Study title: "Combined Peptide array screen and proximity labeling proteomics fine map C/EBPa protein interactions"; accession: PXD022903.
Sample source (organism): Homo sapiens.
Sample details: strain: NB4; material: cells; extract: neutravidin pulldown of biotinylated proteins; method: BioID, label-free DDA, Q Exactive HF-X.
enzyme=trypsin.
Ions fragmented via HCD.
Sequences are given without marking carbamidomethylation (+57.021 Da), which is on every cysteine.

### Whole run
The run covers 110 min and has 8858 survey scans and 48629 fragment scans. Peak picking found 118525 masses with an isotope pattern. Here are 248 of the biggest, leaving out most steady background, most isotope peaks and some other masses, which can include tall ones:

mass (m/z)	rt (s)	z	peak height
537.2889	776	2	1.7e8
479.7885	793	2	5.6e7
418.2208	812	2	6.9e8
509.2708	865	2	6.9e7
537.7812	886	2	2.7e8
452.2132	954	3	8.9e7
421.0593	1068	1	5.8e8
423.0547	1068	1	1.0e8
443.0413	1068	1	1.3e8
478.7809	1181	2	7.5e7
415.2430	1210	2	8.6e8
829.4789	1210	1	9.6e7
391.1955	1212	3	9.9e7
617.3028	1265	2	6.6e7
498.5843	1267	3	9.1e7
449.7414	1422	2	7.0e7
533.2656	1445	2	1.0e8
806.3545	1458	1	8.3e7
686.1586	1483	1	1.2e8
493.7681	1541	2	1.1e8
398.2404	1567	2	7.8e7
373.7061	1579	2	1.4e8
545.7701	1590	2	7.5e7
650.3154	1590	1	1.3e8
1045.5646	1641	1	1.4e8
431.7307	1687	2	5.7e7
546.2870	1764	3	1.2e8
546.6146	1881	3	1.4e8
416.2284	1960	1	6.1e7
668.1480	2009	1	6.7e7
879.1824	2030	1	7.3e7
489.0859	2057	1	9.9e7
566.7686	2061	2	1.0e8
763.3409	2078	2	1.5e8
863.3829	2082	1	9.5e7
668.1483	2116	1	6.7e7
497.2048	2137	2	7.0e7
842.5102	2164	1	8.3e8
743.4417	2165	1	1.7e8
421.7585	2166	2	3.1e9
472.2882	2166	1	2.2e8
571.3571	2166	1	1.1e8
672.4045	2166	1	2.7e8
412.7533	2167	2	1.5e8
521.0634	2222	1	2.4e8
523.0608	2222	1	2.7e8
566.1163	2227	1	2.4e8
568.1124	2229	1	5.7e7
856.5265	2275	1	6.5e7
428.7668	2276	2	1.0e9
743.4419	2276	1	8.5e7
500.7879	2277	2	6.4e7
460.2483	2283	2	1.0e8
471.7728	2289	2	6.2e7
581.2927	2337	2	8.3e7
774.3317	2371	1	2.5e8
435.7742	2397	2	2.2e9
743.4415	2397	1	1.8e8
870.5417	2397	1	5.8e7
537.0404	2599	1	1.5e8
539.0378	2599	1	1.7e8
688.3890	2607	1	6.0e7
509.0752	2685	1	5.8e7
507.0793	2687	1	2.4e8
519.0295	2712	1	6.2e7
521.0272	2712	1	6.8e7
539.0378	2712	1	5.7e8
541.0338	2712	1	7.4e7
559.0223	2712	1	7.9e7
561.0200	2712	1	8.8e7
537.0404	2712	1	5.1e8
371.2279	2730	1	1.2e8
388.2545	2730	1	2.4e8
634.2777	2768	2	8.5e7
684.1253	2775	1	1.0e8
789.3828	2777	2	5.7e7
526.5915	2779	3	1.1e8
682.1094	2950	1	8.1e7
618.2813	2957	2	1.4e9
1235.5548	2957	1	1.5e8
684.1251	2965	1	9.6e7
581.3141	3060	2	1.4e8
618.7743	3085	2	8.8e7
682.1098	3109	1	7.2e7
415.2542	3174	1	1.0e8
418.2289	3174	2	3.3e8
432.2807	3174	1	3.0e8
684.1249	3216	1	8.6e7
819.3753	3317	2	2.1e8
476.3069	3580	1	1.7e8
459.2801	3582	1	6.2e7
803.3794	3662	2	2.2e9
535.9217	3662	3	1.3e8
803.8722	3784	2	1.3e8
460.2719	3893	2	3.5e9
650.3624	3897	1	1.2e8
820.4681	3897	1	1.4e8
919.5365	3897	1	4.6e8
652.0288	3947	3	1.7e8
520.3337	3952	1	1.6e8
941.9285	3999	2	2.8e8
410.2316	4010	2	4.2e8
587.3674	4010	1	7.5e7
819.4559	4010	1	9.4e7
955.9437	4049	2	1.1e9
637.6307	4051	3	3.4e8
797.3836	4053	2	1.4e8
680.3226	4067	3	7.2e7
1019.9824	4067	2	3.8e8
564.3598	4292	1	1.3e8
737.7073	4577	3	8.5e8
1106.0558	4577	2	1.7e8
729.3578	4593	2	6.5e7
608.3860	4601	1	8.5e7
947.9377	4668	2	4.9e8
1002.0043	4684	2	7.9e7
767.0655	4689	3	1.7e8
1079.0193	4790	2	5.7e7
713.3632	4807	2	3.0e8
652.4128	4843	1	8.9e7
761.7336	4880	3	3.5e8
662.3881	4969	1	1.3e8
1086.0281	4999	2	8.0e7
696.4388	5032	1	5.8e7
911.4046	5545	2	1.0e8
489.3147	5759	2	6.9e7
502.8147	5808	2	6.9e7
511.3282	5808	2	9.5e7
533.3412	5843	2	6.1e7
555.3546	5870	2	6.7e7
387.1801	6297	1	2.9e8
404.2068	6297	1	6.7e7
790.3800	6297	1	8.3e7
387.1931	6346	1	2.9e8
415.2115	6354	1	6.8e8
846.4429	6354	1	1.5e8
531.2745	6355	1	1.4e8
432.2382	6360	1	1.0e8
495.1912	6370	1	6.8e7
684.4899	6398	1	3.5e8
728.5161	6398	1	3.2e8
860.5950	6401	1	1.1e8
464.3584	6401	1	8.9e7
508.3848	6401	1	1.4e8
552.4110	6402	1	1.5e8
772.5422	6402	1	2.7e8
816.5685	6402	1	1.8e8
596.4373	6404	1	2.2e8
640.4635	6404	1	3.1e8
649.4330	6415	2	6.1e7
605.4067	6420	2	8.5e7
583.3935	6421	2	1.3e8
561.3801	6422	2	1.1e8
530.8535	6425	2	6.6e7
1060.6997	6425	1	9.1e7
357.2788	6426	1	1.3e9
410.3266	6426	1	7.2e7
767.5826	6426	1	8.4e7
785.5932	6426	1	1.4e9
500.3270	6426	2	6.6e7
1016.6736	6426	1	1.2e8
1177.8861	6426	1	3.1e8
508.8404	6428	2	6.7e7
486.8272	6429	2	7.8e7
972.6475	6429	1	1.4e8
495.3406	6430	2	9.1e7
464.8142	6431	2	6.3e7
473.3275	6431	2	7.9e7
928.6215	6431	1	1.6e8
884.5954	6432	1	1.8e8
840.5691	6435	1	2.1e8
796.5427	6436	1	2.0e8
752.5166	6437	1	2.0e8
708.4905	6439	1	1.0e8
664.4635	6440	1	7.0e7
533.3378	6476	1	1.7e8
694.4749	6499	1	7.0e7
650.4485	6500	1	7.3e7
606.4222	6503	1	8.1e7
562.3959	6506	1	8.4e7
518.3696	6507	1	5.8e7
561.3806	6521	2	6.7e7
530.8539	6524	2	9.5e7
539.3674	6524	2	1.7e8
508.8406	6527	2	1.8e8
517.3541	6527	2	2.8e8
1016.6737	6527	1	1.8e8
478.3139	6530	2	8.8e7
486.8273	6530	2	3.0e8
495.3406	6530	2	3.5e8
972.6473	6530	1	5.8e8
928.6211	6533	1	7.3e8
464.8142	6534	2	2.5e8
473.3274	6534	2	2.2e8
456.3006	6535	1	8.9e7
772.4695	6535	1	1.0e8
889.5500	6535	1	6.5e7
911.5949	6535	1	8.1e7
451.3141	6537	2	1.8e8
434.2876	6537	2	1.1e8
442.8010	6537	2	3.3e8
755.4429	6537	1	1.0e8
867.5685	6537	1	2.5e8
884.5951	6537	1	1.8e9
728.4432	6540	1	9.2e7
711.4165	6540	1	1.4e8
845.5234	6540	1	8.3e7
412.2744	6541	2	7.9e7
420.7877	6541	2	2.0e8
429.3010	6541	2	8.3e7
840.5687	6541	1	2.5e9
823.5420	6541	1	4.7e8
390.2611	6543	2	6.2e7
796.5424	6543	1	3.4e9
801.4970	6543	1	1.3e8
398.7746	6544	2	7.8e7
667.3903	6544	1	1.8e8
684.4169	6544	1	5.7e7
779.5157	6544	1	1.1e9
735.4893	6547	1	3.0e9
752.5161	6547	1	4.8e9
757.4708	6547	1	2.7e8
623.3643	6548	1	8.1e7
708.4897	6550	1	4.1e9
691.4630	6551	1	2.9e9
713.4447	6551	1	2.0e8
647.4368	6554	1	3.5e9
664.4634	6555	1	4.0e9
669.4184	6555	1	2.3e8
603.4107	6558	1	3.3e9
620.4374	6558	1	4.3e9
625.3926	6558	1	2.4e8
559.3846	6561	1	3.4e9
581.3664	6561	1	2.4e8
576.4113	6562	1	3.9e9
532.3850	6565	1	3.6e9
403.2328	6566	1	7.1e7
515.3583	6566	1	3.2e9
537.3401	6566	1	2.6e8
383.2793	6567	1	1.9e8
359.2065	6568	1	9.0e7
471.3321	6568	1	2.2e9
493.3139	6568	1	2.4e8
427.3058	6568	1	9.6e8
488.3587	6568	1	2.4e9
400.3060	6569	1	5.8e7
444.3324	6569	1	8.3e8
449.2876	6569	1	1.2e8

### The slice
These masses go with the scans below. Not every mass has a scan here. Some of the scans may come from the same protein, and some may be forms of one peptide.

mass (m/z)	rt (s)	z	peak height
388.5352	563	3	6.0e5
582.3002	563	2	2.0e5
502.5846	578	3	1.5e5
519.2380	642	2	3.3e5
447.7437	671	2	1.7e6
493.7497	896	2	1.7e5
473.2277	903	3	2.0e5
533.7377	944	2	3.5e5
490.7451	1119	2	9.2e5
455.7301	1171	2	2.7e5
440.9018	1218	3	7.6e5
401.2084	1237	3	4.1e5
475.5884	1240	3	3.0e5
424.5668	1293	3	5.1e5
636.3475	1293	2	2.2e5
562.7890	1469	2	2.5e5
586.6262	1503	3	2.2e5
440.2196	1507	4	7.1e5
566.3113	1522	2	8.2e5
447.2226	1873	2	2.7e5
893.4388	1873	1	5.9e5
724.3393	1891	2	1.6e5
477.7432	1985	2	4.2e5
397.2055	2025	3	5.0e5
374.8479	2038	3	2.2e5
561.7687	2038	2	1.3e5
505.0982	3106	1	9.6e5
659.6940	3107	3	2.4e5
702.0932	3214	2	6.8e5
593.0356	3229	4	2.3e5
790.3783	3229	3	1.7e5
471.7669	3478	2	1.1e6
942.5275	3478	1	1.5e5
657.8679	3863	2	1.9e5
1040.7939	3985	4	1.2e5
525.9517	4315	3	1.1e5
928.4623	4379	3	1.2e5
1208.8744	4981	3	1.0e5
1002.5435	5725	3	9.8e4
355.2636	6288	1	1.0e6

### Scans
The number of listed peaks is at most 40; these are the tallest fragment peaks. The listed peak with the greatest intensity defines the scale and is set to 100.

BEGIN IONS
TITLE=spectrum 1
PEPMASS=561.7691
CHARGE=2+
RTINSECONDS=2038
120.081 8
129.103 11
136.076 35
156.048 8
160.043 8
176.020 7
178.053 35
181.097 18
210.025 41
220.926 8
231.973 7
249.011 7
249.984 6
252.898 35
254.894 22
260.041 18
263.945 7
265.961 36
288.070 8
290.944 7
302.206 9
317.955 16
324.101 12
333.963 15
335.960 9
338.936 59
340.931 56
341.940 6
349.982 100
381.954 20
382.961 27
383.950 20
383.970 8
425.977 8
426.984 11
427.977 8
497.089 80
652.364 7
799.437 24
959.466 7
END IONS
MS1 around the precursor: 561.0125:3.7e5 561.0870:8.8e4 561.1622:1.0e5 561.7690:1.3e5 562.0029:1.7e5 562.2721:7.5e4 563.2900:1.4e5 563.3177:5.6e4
Matches:
* YCFVDKYK [90%]
Source protein: Isoform 2 of Ribonucleoprotein PTB-binding 1 (RAVER1, Q8IY67-2) (or a close relative)
Labelled peaks:
120.081 Imm-F
129.103 y1-H2O
136.076 Imm-Y
324.101 b2
652.364 y5
799.437 y6
959.466 y7

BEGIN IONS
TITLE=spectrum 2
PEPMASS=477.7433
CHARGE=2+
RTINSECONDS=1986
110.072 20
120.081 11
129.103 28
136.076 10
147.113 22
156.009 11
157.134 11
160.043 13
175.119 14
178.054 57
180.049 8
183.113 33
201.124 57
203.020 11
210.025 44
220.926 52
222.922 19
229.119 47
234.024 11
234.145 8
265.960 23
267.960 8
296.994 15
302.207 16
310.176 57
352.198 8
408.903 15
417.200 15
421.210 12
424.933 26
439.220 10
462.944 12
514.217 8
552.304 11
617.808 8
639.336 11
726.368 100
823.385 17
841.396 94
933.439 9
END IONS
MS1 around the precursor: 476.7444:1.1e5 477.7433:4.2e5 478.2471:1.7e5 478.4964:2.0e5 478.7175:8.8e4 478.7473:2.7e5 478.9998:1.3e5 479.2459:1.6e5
Matches:
* LDSSLEYK [99%]
Source protein: T-complex protein 1 subunit gamma (CCT3, P49368)
Labelled peaks:
129.103 y1-H2O
136.076 Imm-Y
147.113 y1
201.124 a2
229.119 b2
310.176 y2
417.200 internal-SSLE
421.210 y3-H2O
439.220 y3
552.304 y4
639.336 y5
726.368 y6
823.385 y7-H2O
841.396 y7

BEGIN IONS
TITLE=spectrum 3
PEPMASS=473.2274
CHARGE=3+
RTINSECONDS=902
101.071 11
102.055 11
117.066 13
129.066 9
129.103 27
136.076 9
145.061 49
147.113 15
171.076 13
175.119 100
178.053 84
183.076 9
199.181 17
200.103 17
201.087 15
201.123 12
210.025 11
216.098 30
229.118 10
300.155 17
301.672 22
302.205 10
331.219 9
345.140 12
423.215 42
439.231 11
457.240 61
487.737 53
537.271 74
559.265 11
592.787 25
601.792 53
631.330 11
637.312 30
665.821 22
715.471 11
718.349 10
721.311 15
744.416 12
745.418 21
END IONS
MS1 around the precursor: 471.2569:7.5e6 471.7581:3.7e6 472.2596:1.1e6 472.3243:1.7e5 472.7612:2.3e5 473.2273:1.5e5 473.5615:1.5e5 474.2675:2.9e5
Matches:
* SGAEVEAGDAAERR [99%]
Source protein: Isoform 2 of Ribonucleoprotein PTB-binding 1 (RAVER1, Q8IY67-2) (or a close relative)
Labelled peaks:
101.071 internal-GA-CO
102.055 Imm-E
117.066 a2
129.066 internal-GA
145.061 b2
175.119 y1
183.076 internal-AE-H2O
201.087 internal-AE
201.123 internal-EV-CO
216.098 b3
229.118 internal-EV
300.155 internal-AEV
301.672 y5++
331.219 y2
345.140 b4
423.215 y8++
487.737 y9++
537.271 y10++
592.787 y11-H2O++
601.792 y11++
637.312 y12++
665.821 y13++

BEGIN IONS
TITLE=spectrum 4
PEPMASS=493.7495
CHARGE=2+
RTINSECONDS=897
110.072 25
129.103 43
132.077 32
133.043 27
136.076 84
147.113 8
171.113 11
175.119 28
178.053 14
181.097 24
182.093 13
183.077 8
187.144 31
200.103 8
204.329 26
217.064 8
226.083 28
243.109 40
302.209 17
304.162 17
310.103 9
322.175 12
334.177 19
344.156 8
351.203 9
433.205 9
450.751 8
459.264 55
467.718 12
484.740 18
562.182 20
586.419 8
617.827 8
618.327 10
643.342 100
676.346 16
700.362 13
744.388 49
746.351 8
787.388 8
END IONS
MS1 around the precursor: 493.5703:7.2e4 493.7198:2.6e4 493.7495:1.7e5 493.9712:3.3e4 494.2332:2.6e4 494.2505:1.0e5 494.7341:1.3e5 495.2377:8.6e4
Matches:
* NQTPIEER [99%]
Source protein: Zinc finger protein 1 homolog (ZFP1, Q6P2D0)
Labelled peaks:
175.119 y1
226.083 b2-NH3
243.109 b2
304.162 y2
322.175 y5++
344.156 b3
433.205 y3
484.740 precursor-H2O++
643.342 y5
744.388 y6

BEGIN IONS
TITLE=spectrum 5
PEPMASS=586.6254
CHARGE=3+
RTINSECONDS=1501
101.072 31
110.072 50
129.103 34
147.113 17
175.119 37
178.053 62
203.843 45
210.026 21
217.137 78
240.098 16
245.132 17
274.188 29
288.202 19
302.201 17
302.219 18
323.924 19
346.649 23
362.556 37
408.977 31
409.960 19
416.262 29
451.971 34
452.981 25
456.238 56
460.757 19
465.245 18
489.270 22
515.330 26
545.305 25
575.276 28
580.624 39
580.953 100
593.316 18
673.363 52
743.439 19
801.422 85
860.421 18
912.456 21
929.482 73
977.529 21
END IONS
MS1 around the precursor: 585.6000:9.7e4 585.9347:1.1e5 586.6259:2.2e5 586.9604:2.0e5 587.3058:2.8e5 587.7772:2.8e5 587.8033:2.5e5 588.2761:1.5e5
Matches:
* QGGWGSHAGPGNHVQLR [90%]
Source protein: Transcriptional-regulating factor 1 (TRERF1, Q96PN7)
Labelled peaks:
101.072 a1
110.072 Imm-H
175.119 y1
288.202 y2
346.649 b7-H2O++
416.262 y3
460.757 y8++
489.270 y9++
515.330 y4
580.624 precursor-H2O+++
580.953 precursor-NH3+++
593.316 y11++
977.529 y9

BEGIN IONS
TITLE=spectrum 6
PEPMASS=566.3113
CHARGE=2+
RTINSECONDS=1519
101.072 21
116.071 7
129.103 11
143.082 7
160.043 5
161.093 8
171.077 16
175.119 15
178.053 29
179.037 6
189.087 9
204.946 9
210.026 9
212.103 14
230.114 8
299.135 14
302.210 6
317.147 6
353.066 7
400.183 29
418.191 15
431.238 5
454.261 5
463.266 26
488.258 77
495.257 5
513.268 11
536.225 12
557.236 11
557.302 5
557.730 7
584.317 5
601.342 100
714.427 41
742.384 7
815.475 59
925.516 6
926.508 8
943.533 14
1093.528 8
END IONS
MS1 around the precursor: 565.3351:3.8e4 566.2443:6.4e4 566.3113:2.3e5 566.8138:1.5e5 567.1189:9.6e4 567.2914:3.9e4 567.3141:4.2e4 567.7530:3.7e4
Matches:
* STQTILGQQR [99%]
Source protein: Genetic suppressor element 1 (GSE1, Q14687)
Labelled peaks:
101.072 Imm-Q
161.093 a2
171.077 b2-H2O
175.119 y1
189.087 b2
212.103 internal-TQ-H2O
230.114 internal-TQ
299.135 b3-H2O
317.147 b3
400.183 b4-H2O
418.191 b4
431.238 y3
463.266 y8-H2O++
488.258 y4
513.268 b5-H2O
557.302 precursor-H2O++
584.317 y5-NH3
601.342 y5
714.427 y6
815.475 y7
925.516 y8-H2O
926.508 y8-NH3
943.533 y8

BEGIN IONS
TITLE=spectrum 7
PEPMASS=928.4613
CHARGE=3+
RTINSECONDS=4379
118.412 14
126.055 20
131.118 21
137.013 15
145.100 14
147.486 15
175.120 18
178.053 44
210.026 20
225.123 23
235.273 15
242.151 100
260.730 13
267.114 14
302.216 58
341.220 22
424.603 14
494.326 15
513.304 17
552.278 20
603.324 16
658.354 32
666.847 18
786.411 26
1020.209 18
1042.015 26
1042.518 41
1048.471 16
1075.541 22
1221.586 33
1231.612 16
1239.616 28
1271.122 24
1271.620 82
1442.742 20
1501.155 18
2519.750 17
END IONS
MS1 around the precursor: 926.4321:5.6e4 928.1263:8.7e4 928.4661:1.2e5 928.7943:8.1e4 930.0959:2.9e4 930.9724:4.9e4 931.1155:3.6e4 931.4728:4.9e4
Matches:
* IQVNNMAQVLHTQSAVM(ox)DGAPDSALR isolated at M+1 [90%]
Source protein: Transcriptional-regulating factor 1 (TRERF1, Q96PN7)
Labelled peaks:
175.120 y1
225.123 b2-NH3
242.151 b2
341.220 b3
552.278 b5-NH3
658.354 y6
666.847 b12-NH3++
786.411 y8
1042.015 y20++
1042.518 y20++ isotope
1048.471 y10
1221.586 y23++
1231.612 b11-NH3
1271.122 y24++
1271.620 y24++ isotope

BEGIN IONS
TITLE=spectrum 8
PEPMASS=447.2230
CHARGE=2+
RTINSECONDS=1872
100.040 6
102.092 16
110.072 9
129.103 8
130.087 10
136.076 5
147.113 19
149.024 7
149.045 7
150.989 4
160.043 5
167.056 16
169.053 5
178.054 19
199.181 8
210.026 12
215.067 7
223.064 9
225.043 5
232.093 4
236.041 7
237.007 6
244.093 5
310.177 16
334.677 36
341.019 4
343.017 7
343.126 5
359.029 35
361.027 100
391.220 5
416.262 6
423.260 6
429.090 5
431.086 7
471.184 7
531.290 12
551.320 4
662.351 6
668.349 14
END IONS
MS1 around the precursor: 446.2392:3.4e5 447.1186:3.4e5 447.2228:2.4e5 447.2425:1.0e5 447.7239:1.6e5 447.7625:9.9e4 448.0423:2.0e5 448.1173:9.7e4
Matches:
* (ac)-GDQQLYK [99%]
Source protein: Transcriptional-regulating factor 1 (TRERF1, Q96PN7)
Labelled peaks:
100.040 b1
129.103 y1-H2O
130.087 y1-NH3
136.076 Imm-Y
147.113 y1
215.067 b2
310.177 y2
343.126 b3
423.260 y3
471.184 b4
551.320 y4
662.351 y5-NH3

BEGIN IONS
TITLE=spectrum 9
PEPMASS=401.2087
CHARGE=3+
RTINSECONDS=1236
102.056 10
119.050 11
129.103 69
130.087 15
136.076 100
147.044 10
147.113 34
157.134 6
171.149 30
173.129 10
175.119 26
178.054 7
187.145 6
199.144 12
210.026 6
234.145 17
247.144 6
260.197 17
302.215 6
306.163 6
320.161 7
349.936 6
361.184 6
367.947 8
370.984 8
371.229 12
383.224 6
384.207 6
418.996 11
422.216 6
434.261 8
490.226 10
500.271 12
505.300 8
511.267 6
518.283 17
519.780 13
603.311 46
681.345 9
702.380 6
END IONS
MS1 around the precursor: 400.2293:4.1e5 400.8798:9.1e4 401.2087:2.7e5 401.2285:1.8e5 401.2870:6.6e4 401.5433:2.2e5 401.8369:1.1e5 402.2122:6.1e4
Matches:
* YKTQYEELK [99%]
Source protein: Nucleoprotein TPR (TPR, P12270)
Labelled peaks:
102.056 Imm-E
129.103 y1-H2O
130.087 y1-NH3
136.076 Imm-Y
147.113 y1
260.197 y2
371.229 y3-H2O
500.271 y4-H2O
511.267 y8-NH3++
518.283 y4
519.780 y8++
681.345 y5

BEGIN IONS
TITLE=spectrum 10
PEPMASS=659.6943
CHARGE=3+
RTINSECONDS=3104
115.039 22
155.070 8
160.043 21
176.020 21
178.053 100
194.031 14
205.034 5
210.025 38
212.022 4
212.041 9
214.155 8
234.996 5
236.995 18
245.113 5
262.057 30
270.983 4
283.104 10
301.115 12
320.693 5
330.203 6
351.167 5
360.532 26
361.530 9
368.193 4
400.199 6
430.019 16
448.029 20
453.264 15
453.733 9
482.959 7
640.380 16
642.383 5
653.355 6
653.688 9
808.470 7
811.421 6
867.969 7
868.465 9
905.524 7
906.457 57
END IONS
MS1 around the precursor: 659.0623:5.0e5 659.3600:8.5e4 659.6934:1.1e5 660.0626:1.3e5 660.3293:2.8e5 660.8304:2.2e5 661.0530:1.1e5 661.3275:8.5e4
Matches:
* QLLSQKPM(ox)EPPAPAIPSR isolated at M+1 [75%]
* something unlisted [25%]
Source protein: Transcriptional-regulating factor 1 (TRERF1, Q96PN7), if the peptide is right
Labelled peaks:
214.155 a2
320.693 y6++
453.264 y9++
640.380 y6
653.355 precursor-H2O+++
653.688 precursor-NH3+++
808.470 y8
811.421 y15++
867.969 y16++
868.465 y16++ isotope
905.524 y9

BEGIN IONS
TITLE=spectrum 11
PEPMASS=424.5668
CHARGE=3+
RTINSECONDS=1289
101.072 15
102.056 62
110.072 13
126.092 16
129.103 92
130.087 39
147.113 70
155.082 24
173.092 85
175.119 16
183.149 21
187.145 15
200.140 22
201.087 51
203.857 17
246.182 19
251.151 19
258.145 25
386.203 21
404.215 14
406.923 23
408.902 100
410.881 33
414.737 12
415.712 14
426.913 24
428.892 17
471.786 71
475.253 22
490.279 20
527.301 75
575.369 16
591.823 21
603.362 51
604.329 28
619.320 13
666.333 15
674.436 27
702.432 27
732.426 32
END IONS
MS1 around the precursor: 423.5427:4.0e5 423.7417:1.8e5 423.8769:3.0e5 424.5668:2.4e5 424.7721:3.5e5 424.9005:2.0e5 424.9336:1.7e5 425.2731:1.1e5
Matches:
* AEEPLKTVQEK [99%]
Source protein: Transcriptional-regulating factor 1 (TRERF1, Q96PN7)
Labelled peaks:
101.072 Imm-Q
102.056 Imm-E
129.103 y1-H2O
130.087 y1-NH3
147.113 y1
173.092 a2
201.087 b2
258.145 y2-H2O
386.203 y3-H2O
404.215 y3
471.786 y8++
527.301 y9-H2O++
591.823 y10-H2O++
604.329 y5
732.426 y6

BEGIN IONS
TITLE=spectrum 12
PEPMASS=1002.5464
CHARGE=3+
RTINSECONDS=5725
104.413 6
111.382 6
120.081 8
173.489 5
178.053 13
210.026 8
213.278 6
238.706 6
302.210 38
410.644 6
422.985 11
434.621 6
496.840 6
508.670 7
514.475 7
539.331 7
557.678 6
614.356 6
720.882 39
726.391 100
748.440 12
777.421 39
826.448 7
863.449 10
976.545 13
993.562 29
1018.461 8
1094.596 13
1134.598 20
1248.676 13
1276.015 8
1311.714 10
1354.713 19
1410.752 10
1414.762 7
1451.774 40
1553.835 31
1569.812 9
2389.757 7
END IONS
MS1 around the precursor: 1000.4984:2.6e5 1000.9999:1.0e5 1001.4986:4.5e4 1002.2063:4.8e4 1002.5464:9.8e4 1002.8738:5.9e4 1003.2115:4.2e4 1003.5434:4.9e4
Matches:
* VLGDHLLLDPTHELPPYTPPPMLSPVR isolated at M+1 [90%]
Source protein: Transcriptional-regulating factor 1 (TRERF1, Q96PN7)
Labelled peaks:
720.882 b13++
726.391 y13++
748.440 b7
777.421 b14++
976.545 b9
993.562 y9
1094.596 y10
1311.714 b12
1354.713 y12
1451.774 y13
1553.835 b14

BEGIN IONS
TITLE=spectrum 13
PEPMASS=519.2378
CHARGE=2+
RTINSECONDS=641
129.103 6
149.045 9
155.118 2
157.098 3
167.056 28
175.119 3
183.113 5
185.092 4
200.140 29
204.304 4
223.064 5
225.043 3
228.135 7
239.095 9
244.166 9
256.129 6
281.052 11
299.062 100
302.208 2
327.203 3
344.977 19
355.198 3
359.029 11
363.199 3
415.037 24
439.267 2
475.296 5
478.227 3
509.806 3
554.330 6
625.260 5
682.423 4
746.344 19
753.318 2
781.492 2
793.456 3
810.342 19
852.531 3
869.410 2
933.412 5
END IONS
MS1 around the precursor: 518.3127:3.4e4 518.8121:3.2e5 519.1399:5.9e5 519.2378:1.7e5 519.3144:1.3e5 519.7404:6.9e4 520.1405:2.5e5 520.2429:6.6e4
Matches:
* NLGQM(ox)DTSR [99%]
Source protein: Transcriptional-regulating factor 1 (TRERF1, Q96PN7)
Labelled peaks:
175.119 y1
200.140 a2
228.135 b2
363.199 y3
478.227 y4
625.260 y5
746.344 y7-CH4SO
753.318 y6
810.342 y7
Further peaks fit a co-eluting peptide: SPAVKPAAAPK [z=2] - b2 185.092, y2 244.166, b3 256.129, b4 355.198, y6 554.330, y7 682.423, y8 781.492, b9 793.456, y9 852.531

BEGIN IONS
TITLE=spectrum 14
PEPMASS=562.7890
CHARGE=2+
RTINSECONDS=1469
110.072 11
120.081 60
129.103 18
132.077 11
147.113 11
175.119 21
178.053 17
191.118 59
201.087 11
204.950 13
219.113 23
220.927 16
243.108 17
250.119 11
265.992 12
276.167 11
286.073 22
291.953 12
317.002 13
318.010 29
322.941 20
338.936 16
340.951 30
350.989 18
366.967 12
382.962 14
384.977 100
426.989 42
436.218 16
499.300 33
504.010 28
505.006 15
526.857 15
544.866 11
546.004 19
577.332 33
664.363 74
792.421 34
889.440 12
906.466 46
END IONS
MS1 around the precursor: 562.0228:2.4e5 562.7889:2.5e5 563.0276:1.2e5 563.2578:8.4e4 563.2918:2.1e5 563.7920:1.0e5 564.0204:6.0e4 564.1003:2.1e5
Matches:
* AFNQSSTLTR [99%]
Source protein: Zinc finger protein 724 (ZNF724, A8MTY0) (or a close relative)
Labelled peaks:
120.081 Imm-F
175.119 y1
191.118 a2
219.113 b2
276.167 y2
577.332 y5
664.363 y6
792.421 y7
889.440 y8-NH3
906.466 y8

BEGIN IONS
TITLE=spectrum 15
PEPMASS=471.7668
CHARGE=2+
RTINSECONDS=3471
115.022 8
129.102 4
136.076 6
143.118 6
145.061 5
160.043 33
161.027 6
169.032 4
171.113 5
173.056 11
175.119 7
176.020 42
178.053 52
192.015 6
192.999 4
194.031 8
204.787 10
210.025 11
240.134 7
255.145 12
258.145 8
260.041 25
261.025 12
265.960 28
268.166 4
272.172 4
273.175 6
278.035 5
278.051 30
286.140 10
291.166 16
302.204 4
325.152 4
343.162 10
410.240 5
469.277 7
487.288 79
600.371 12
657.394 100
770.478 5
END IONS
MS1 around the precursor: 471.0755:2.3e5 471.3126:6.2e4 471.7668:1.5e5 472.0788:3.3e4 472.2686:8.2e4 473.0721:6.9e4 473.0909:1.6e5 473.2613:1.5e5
Matches:
* DGLGLPVGSK [99%]
Source protein: Transcriptional-regulating factor 1 (TRERF1, Q96PN7)
Labelled peaks:
129.102 y1-H2O
143.118 internal-GL-CO
145.061 a2
171.113 internal-GL
173.056 b2
258.145 a3
268.166 internal-GLP
286.140 b3
291.166 y3
325.152 b4-H2O
343.162 b4
469.277 y5-H2O
487.288 y5
600.371 y6
657.394 y7
770.478 y8

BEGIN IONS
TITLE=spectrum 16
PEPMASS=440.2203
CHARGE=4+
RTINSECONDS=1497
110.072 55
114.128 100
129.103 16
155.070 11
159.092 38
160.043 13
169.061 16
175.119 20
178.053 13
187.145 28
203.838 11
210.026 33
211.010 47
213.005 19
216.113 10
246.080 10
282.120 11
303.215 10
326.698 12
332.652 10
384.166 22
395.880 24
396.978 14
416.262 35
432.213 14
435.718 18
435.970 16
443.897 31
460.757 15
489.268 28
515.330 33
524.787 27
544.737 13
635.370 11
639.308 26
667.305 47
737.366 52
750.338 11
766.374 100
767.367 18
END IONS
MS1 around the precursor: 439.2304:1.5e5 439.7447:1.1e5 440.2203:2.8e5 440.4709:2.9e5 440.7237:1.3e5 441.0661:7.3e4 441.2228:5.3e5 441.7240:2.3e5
The same neutral mass as scan 5, at another charge and at about the same time. Recurring here: that scan's y1, y3, y4, y8++ and y9++.
Matches:
* QGGWGSHAGPGNHVQLR [99%]
Source protein: Transcriptional-regulating factor 1 (TRERF1, Q96PN7)
Labelled peaks:
110.072 Imm-H
159.092 Imm-W
169.061 b2-NH3
175.119 y1
282.120 internal-GSH
326.698 y5++
395.880 y11+++
416.262 y3
435.718 precursor-H2O++++
435.970 precursor-H2O++++ isotope
443.897 y13+++
460.757 y8++
489.268 y9++
515.330 y4
524.787 y10++
544.737 b12-H2O++

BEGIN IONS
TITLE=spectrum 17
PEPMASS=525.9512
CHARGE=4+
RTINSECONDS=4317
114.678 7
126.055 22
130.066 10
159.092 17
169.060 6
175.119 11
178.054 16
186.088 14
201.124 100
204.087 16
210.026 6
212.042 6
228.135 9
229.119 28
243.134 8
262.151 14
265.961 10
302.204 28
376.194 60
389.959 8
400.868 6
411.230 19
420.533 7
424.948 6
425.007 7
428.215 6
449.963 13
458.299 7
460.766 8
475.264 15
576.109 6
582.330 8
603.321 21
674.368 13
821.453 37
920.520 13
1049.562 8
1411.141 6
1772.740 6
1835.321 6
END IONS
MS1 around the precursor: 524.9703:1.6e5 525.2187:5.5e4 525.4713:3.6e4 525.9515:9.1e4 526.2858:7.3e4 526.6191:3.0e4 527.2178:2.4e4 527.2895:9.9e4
Matches: unassigned

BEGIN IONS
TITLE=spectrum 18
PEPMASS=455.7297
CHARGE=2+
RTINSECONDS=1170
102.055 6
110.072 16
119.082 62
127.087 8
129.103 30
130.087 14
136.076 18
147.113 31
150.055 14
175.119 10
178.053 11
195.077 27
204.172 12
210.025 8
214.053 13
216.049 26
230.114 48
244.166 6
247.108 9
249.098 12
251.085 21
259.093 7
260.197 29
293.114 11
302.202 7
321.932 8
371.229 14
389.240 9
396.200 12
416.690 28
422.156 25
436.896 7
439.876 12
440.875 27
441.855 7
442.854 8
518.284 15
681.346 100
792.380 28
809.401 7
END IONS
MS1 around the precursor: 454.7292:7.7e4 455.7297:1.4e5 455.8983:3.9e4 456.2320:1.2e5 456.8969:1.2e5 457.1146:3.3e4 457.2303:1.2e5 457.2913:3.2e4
Against scan 9, this peptide measures about 291.16 Da lighter. The peaks in common include scan 9's y1, y2, y4 and y5.
Matches:
* TQYEELK [99%]
Source protein: Nucleoprotein TPR (TPR, P12270)
Labelled peaks:
102.055 Imm-E
129.103 y1-H2O
130.087 y1-NH3
136.076 Imm-Y
147.113 y1
230.114 b2
259.093 internal-EE
260.197 y2
293.114 internal-YE
371.229 y3-H2O
389.240 y3
396.200 y6-H2O++
422.156 internal-YEE
518.284 y4
681.346 y5
792.380 y6-NH3
809.401 y6

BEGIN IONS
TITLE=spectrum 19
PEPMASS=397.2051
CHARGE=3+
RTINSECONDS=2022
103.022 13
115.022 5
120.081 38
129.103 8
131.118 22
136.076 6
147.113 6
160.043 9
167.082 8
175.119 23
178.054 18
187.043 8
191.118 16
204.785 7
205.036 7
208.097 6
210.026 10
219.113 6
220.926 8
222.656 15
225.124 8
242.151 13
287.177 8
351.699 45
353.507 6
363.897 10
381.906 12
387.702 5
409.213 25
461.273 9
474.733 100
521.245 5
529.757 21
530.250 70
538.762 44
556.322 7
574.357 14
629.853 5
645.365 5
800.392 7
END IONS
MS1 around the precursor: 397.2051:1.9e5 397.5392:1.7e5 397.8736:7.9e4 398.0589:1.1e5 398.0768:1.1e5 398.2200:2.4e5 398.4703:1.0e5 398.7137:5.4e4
Matches:
* LQMDEELRR [99%]
Source protein: Genetic suppressor element 1 (GSE1, Q14687)
Labelled peaks:
175.119 y1
222.656 y3++
225.124 b2-NH3
242.151 b2
287.177 y4++
351.699 y5++
409.213 y6++
474.733 y7++
529.757 y8-H2O++
530.250 y8-NH3++
538.762 y8++
556.322 y4-NH3
800.392 y6-NH3

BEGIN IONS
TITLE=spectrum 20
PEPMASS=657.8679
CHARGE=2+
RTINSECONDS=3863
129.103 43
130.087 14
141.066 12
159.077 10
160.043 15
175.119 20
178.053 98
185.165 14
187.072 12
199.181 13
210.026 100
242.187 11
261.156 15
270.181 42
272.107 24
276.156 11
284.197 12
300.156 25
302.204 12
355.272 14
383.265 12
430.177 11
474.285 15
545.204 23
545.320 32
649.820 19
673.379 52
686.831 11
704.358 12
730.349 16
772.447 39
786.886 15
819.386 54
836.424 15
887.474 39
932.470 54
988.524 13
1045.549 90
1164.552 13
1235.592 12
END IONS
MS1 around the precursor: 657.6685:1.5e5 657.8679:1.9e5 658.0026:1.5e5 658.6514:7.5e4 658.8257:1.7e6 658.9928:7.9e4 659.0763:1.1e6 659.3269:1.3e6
Matches:
* VGILLDEASGVNK [90%]
Source protein: Exosome complex component 10 (EXOSC10, Q01780)
Labelled peaks:
129.103 a2
130.087 y1-NH3
242.187 a3
261.156 y2
270.181 b3
284.197 internal-GIL
355.272 a4
383.265 b4
704.358 y7
819.386 y8
932.470 y9
1045.549 y10

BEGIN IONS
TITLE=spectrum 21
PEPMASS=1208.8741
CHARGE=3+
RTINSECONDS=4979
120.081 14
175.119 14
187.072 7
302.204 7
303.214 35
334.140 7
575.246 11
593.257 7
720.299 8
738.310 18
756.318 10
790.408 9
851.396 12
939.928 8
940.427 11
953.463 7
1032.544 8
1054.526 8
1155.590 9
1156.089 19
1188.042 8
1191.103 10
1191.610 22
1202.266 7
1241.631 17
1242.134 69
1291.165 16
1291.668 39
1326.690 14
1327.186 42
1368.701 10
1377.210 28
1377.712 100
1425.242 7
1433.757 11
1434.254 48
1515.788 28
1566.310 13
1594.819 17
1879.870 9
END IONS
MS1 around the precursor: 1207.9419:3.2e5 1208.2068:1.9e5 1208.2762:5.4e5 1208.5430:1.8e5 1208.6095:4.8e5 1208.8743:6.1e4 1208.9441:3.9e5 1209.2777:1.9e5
Matches:
* GNLANSNMMWGAPAQAEPTDGYQYTYSQASEIR isolated at M+3 [25%]
* GN(deam)LANSNMMWGAPAQAEPTDGYQYTYSQASEIR isolated at M+2 [10%]
* GNLANSN(deam)MMWGAPAQAEPTDGYQYTYSQASEIR isolated at M+2 [10%]
* GNLAN(deam)SNMMWGAPAQAEPTDGYQYTYSQASEIR isolated at M+2 [10%]
* something unlisted [45%]
Deamidation and a 13C precursor both add about 1 Da.
Source protein: Transcriptional-regulating factor 1 (TRERF1, Q96PN7), if the peptide is right
Labelled peaks for the leading candidate:
175.119 y1
790.408 y7
939.928 y16++
940.427 y16++ isotope
953.463 y8
1054.526 y9
1188.042 y21++

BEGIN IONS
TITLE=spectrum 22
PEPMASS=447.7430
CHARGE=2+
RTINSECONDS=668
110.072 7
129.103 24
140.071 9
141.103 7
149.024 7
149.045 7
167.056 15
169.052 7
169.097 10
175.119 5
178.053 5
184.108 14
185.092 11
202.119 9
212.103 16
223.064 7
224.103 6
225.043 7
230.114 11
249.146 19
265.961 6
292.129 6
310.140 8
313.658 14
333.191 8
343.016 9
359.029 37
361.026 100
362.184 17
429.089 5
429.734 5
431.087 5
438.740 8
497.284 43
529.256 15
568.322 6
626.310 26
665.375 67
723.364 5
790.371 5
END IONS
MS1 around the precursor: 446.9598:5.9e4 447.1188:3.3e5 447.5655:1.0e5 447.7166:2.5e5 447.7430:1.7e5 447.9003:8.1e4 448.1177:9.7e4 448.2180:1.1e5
Matches:
* QTPAPGPAR [99%]
Source protein: CCAAT/enhancer-binding protein delta (CEBPD, P49716)
Labelled peaks:
175.119 y1
202.119 a2
212.103 b2-H2O
230.114 b2
249.146 y5++
310.140 b3-NH3
333.191 y7++
438.740 precursor-H2O++
497.284 y5
568.322 y6
665.375 y7

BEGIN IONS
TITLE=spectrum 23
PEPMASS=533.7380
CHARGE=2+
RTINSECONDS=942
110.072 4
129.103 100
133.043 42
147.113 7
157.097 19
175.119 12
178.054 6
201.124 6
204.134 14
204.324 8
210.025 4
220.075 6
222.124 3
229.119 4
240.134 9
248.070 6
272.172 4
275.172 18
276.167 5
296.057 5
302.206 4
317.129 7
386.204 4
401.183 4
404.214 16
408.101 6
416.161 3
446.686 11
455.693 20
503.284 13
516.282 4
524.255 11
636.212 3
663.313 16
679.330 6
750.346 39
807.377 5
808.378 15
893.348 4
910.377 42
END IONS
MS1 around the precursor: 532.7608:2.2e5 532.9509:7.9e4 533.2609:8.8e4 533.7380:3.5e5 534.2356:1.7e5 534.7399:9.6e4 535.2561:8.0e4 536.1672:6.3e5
Matches:
* GVCSCVEAGK [99%]
Source protein: DNA (cytosine-5)-methyltransferase 1 (DNMT1, P26358)
Labelled peaks:
129.103 a2
133.043 Imm-C(cam)
147.113 y1
157.097 b2
201.124 internal-VE-CO
204.134 y2
220.075 internal-CS-CO
229.119 internal-VE
248.070 internal-CS
275.172 y3
317.129 b3
386.204 y4-H2O
404.214 y4
408.101 internal-CSC
446.686 y8-H2O++
455.693 y8++
503.284 y5
663.313 y6
750.346 y7
893.348 y8-NH3
910.377 y8

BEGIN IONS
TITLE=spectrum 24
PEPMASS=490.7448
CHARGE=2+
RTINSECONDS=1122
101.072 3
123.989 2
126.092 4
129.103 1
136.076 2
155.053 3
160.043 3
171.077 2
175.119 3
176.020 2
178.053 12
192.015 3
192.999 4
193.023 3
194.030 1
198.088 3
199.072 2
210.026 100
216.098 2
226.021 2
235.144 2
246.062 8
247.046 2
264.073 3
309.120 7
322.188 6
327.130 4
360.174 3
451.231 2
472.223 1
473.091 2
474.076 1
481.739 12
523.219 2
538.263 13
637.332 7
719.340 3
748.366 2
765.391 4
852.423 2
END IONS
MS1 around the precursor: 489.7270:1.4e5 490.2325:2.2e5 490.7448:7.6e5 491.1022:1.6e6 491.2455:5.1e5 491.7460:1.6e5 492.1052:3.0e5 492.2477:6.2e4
Matches:
* QSQVSEFR [99%]
Source protein: Genetic suppressor element 1 (GSE1, Q14687)
Labelled peaks:
101.072 a1
175.119 y1
198.088 b2-H2O
199.072 b2-NH3
216.098 b2
322.188 y2
327.130 b3-NH3
451.231 y3
481.739 precursor-H2O++
538.263 y4
637.332 y5
748.366 y6-NH3
765.391 y6
852.423 y7

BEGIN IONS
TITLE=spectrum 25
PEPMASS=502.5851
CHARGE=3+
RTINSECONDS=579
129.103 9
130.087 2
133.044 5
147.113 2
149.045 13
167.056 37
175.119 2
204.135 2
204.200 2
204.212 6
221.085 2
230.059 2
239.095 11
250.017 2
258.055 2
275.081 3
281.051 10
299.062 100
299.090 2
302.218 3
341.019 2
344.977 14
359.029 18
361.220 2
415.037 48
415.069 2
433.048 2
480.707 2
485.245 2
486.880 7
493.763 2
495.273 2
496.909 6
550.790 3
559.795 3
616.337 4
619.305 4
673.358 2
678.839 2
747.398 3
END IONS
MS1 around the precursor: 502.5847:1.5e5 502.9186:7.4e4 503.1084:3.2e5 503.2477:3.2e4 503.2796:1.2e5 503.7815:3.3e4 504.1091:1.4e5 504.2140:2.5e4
Matches:
* CNLENKKEEVSR [90%]
Source protein: Nucleoprotein TPR (TPR, P12270)
Labelled peaks:
133.044 a1
175.119 y1
258.055 b2-NH3
275.081 b2
361.220 y3
495.273 y8++
496.909 precursor-NH3+++
550.790 y9-H2O++
559.795 y9++
616.337 y10++
619.305 y5
673.358 y11++
747.398 y6

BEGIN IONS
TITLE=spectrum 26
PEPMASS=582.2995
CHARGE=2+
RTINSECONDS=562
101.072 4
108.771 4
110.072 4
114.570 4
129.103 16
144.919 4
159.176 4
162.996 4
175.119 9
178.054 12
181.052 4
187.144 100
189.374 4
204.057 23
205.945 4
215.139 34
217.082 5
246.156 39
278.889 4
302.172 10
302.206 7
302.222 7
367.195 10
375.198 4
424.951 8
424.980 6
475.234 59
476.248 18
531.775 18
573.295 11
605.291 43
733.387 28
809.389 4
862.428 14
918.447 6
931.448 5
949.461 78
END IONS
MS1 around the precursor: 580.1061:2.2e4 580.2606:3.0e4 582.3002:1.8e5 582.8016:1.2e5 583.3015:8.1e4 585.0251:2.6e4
Matches:
* TLSEKETEAR [99%]
Source protein: Nucleoprotein TPR (TPR, P12270)
Labelled peaks:
175.119 y1
187.144 a2
215.139 b2
217.082 internal-SE
246.156 y2
302.172 b3
367.195 y6++
375.198 y3
475.234 y8++
476.248 y4
531.775 y9++
573.295 precursor-H2O++
605.291 y5
733.387 y6
862.428 y7
918.447 b8
931.448 y8-H2O
949.461 y8

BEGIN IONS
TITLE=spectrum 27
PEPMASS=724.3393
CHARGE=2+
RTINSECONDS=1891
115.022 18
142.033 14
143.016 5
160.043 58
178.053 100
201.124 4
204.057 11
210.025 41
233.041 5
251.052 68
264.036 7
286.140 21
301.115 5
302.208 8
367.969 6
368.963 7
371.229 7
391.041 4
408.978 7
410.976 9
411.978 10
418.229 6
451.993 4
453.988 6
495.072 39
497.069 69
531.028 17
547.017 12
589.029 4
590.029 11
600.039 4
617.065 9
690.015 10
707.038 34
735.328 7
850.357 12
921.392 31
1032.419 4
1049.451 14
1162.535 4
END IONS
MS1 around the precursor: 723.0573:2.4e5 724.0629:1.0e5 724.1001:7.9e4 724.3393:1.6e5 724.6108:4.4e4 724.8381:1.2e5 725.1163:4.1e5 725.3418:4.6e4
Matches:
* LGDLQADSEESQR [90%]
Source protein: Unconventional myosin-XVIIIa (MYO18A, Q92614)
Labelled peaks:
286.140 b3
735.328 y6
850.357 y7
921.392 y8
1032.419 y9-NH3
1049.451 y9
1162.535 y10

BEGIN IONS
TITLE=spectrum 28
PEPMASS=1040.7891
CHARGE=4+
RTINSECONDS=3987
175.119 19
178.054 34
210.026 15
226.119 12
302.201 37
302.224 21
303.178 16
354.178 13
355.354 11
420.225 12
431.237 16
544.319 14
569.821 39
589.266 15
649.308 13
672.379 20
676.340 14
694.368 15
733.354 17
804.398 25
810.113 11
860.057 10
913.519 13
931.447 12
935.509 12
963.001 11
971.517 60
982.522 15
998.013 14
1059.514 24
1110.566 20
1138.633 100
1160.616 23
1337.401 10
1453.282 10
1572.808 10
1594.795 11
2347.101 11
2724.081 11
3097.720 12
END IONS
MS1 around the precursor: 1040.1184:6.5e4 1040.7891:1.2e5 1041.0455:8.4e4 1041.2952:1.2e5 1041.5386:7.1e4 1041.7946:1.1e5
Matches:
* ISMQEIQTQPQQIRPSQPQPPPQQQQPQQLQLQQR [90%]
Source protein: Transcriptional-regulating factor 1 (TRERF1, Q96PN7)
Labelled peaks:
175.119 y1
226.119 internal-QP
303.178 y2
354.178 internal-QPQ
420.225 internal-PQPP
431.237 y3
544.319 y4
569.821 y9++
589.266 b5
672.379 y5
676.340 internal-PPPQQQ
913.519 y7
963.001 y16-NH3++
971.517 y16++
1059.514 b9
1138.633 y9

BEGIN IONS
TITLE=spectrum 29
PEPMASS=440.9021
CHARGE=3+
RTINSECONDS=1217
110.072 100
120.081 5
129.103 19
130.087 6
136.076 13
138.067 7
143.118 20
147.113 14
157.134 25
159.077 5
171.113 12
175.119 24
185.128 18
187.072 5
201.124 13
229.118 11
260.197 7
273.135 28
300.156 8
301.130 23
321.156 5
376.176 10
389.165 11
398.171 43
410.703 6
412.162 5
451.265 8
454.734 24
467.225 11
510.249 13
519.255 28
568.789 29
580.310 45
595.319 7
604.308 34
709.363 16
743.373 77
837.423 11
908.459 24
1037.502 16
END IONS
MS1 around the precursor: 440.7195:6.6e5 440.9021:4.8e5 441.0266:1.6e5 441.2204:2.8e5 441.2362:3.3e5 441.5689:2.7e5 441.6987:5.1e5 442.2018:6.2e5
Matches:
* IAVEAQNKYER [99%]
Source protein: Nucleoprotein TPR (TPR, P12270)
Labelled peaks:
136.076 Imm-Y
157.134 a2
175.119 y1
185.128 b2
300.156 internal-AVE
410.703 y6-NH3++
454.734 y7++
467.225 y3
510.249 y8-H2O++
519.255 y8++
568.789 y9++
595.319 y4
604.308 y10++
709.363 y5
837.423 y6
908.459 y7
1037.502 y8

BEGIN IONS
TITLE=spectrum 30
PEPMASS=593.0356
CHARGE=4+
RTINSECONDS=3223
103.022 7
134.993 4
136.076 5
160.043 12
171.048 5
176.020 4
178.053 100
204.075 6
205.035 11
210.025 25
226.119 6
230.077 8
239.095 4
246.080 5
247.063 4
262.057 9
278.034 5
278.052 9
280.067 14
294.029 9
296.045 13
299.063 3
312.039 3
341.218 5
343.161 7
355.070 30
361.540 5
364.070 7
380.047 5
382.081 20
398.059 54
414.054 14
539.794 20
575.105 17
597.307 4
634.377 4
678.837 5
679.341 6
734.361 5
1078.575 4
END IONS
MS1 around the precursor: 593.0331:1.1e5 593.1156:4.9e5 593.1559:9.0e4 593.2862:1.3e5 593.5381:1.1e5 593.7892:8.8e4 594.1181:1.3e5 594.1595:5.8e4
Matches:
* NDIPQSTEQYDPFAEHRPPK [90%]
Source protein: Splicing factor 3B subunit 1 (SF3B1, O75533)
Labelled peaks:
136.076 Imm-Y
230.077 b2
341.218 y3
343.161 b3
539.794 y9++
597.307 y10++
634.377 y5
678.837 y11++
679.341 y11++ isotope
1078.575 y9

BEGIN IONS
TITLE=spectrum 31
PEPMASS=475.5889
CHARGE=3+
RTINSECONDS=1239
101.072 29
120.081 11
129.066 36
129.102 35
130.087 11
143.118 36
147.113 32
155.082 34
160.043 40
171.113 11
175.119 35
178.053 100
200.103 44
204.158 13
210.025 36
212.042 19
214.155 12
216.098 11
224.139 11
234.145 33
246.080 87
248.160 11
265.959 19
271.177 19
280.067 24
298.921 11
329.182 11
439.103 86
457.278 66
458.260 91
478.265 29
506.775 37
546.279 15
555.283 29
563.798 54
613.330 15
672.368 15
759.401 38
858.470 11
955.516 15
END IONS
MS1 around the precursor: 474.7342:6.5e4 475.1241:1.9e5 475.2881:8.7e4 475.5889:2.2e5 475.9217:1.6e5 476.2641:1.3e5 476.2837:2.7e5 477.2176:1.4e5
Matches:
* GAAVNGPVSHSSLTK [99%]
Source protein: Zinc finger protein 644 (ZNF644, Q9H582)
Labelled peaks:
101.072 a2
129.066 b2
129.102 y1-H2O
130.087 y1-NH3
147.113 y1
200.103 b3
248.160 y2
478.265 y9++
506.775 y10++
555.283 y11-NH3++
563.798 y11++
613.330 y12++
672.368 y6
759.401 y7
858.470 y8
955.516 y9

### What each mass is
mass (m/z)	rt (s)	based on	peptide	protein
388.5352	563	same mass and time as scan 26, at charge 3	TLSEKETEAR	TPR
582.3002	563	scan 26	TLSEKETEAR	TPR
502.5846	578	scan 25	CNLENKKEEVSR	TPR
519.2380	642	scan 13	NLGQM(ox)DTSR	TRERF1
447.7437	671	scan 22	QTPAPGPAR	CEBPD
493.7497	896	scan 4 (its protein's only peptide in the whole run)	NQTPIEER	ZFP1 (rests on one peptide)
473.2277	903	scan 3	SGAEVEAGDAAERR	RAVER1 (or a close relative)
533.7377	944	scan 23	GVCSCVEAGK	DNMT1
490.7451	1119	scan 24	QSQVSEFR	GSE1
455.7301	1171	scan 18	TQYEELK	TPR
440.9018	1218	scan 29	IAVEAQNKYER	TPR
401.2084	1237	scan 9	YKTQYEELK	TPR
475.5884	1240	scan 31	GAAVNGPVSHSSLTK	ZNF644
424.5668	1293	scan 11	AEEPLKTVQEK	TRERF1
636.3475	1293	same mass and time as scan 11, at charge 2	AEEPLKTVQEK	TRERF1
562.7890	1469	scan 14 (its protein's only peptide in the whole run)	AFNQSSTLTR	ZNF724 (or a close relative) (rests on one peptide)
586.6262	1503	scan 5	QGGWGSHAGPGNHVQLR	TRERF1
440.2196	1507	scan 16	QGGWGSHAGPGNHVQLR	TRERF1
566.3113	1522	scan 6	STQTILGQQR	GSE1
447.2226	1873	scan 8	(ac)-GDQQLYK	TRERF1
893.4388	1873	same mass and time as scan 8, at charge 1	(ac)-GDQQLYK	TRERF1
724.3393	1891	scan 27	LGDLQADSEESQR	MYO18A
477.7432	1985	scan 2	LDSSLEYK	CCT3
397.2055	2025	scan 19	LQMDEELRR	GSE1
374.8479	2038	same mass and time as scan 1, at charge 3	YCFVDKYK	RAVER1 (or a close relative)
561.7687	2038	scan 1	YCFVDKYK	RAVER1 (or a close relative)
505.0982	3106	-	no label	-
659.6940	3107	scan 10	QLLSQKPM(ox)EPPAPAIPSR isolated at M+1 (uncertain)	TRERF1, if the peptide is right
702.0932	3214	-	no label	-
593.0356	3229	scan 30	NDIPQSTEQYDPFAEHRPPK	SF3B1
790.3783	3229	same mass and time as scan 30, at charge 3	NDIPQSTEQYDPFAEHRPPK	SF3B1
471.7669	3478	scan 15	DGLGLPVGSK	TRERF1
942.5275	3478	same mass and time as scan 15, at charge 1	DGLGLPVGSK	TRERF1
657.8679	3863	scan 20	VGILLDEASGVNK	EXOSC10
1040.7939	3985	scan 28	ISMQEIQTQPQQIRPSQPQPPPQQQQPQQLQLQQR	TRERF1
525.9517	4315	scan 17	no label	-
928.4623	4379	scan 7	IQVNNMAQVLHTQSAVM(ox)DGAPDSALR isolated at M+1	TRERF1
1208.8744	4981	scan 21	GNLANSNMMWGAPAQAEPTDGYQYTYSQASEIR isolated at M+3 (only a guess)	TRERF1, if the peptide is right
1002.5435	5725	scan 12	VLGDHLLLDPTHELPPYTPPPMLSPVR isolated at M+1	TRERF1
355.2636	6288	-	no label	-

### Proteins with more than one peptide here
- Scans 1 and 3: 2 peptides of Isoform 2 of Ribonucleoprotein PTB-binding 1 (RAVER1, Q8IY67-2). These scans cover residues 17-30 and 86-93 of its 739 residues. Each could also come from a close relative.
- Scans 5, 7, 8, 11, 12, 13, 15, 16 and 28: 8 peptides of Transcriptional-regulating factor 1 (TRERF1, Q96PN7). These scans cover residues 2-8, 63-98, 157-182, 283-317, 641-651 and 692-718 of its 1200 residues. Scans 10 and 21 may belong here too.
- Scans 6, 19 and 24: 3 peptides of Genetic suppressor element 1 (GSE1, Q14687). These scans cover residues 331-339, 512-519 and 681-690 of its 1217 residues.
- Scans 9, 18, 25, 26 and 29: 5 peptides of Nucleoprotein TPR (TPR, P12270). These scans cover residues 224-235, 1074-1084, 1441-1449 and 1503-1512 of its 2363 residues.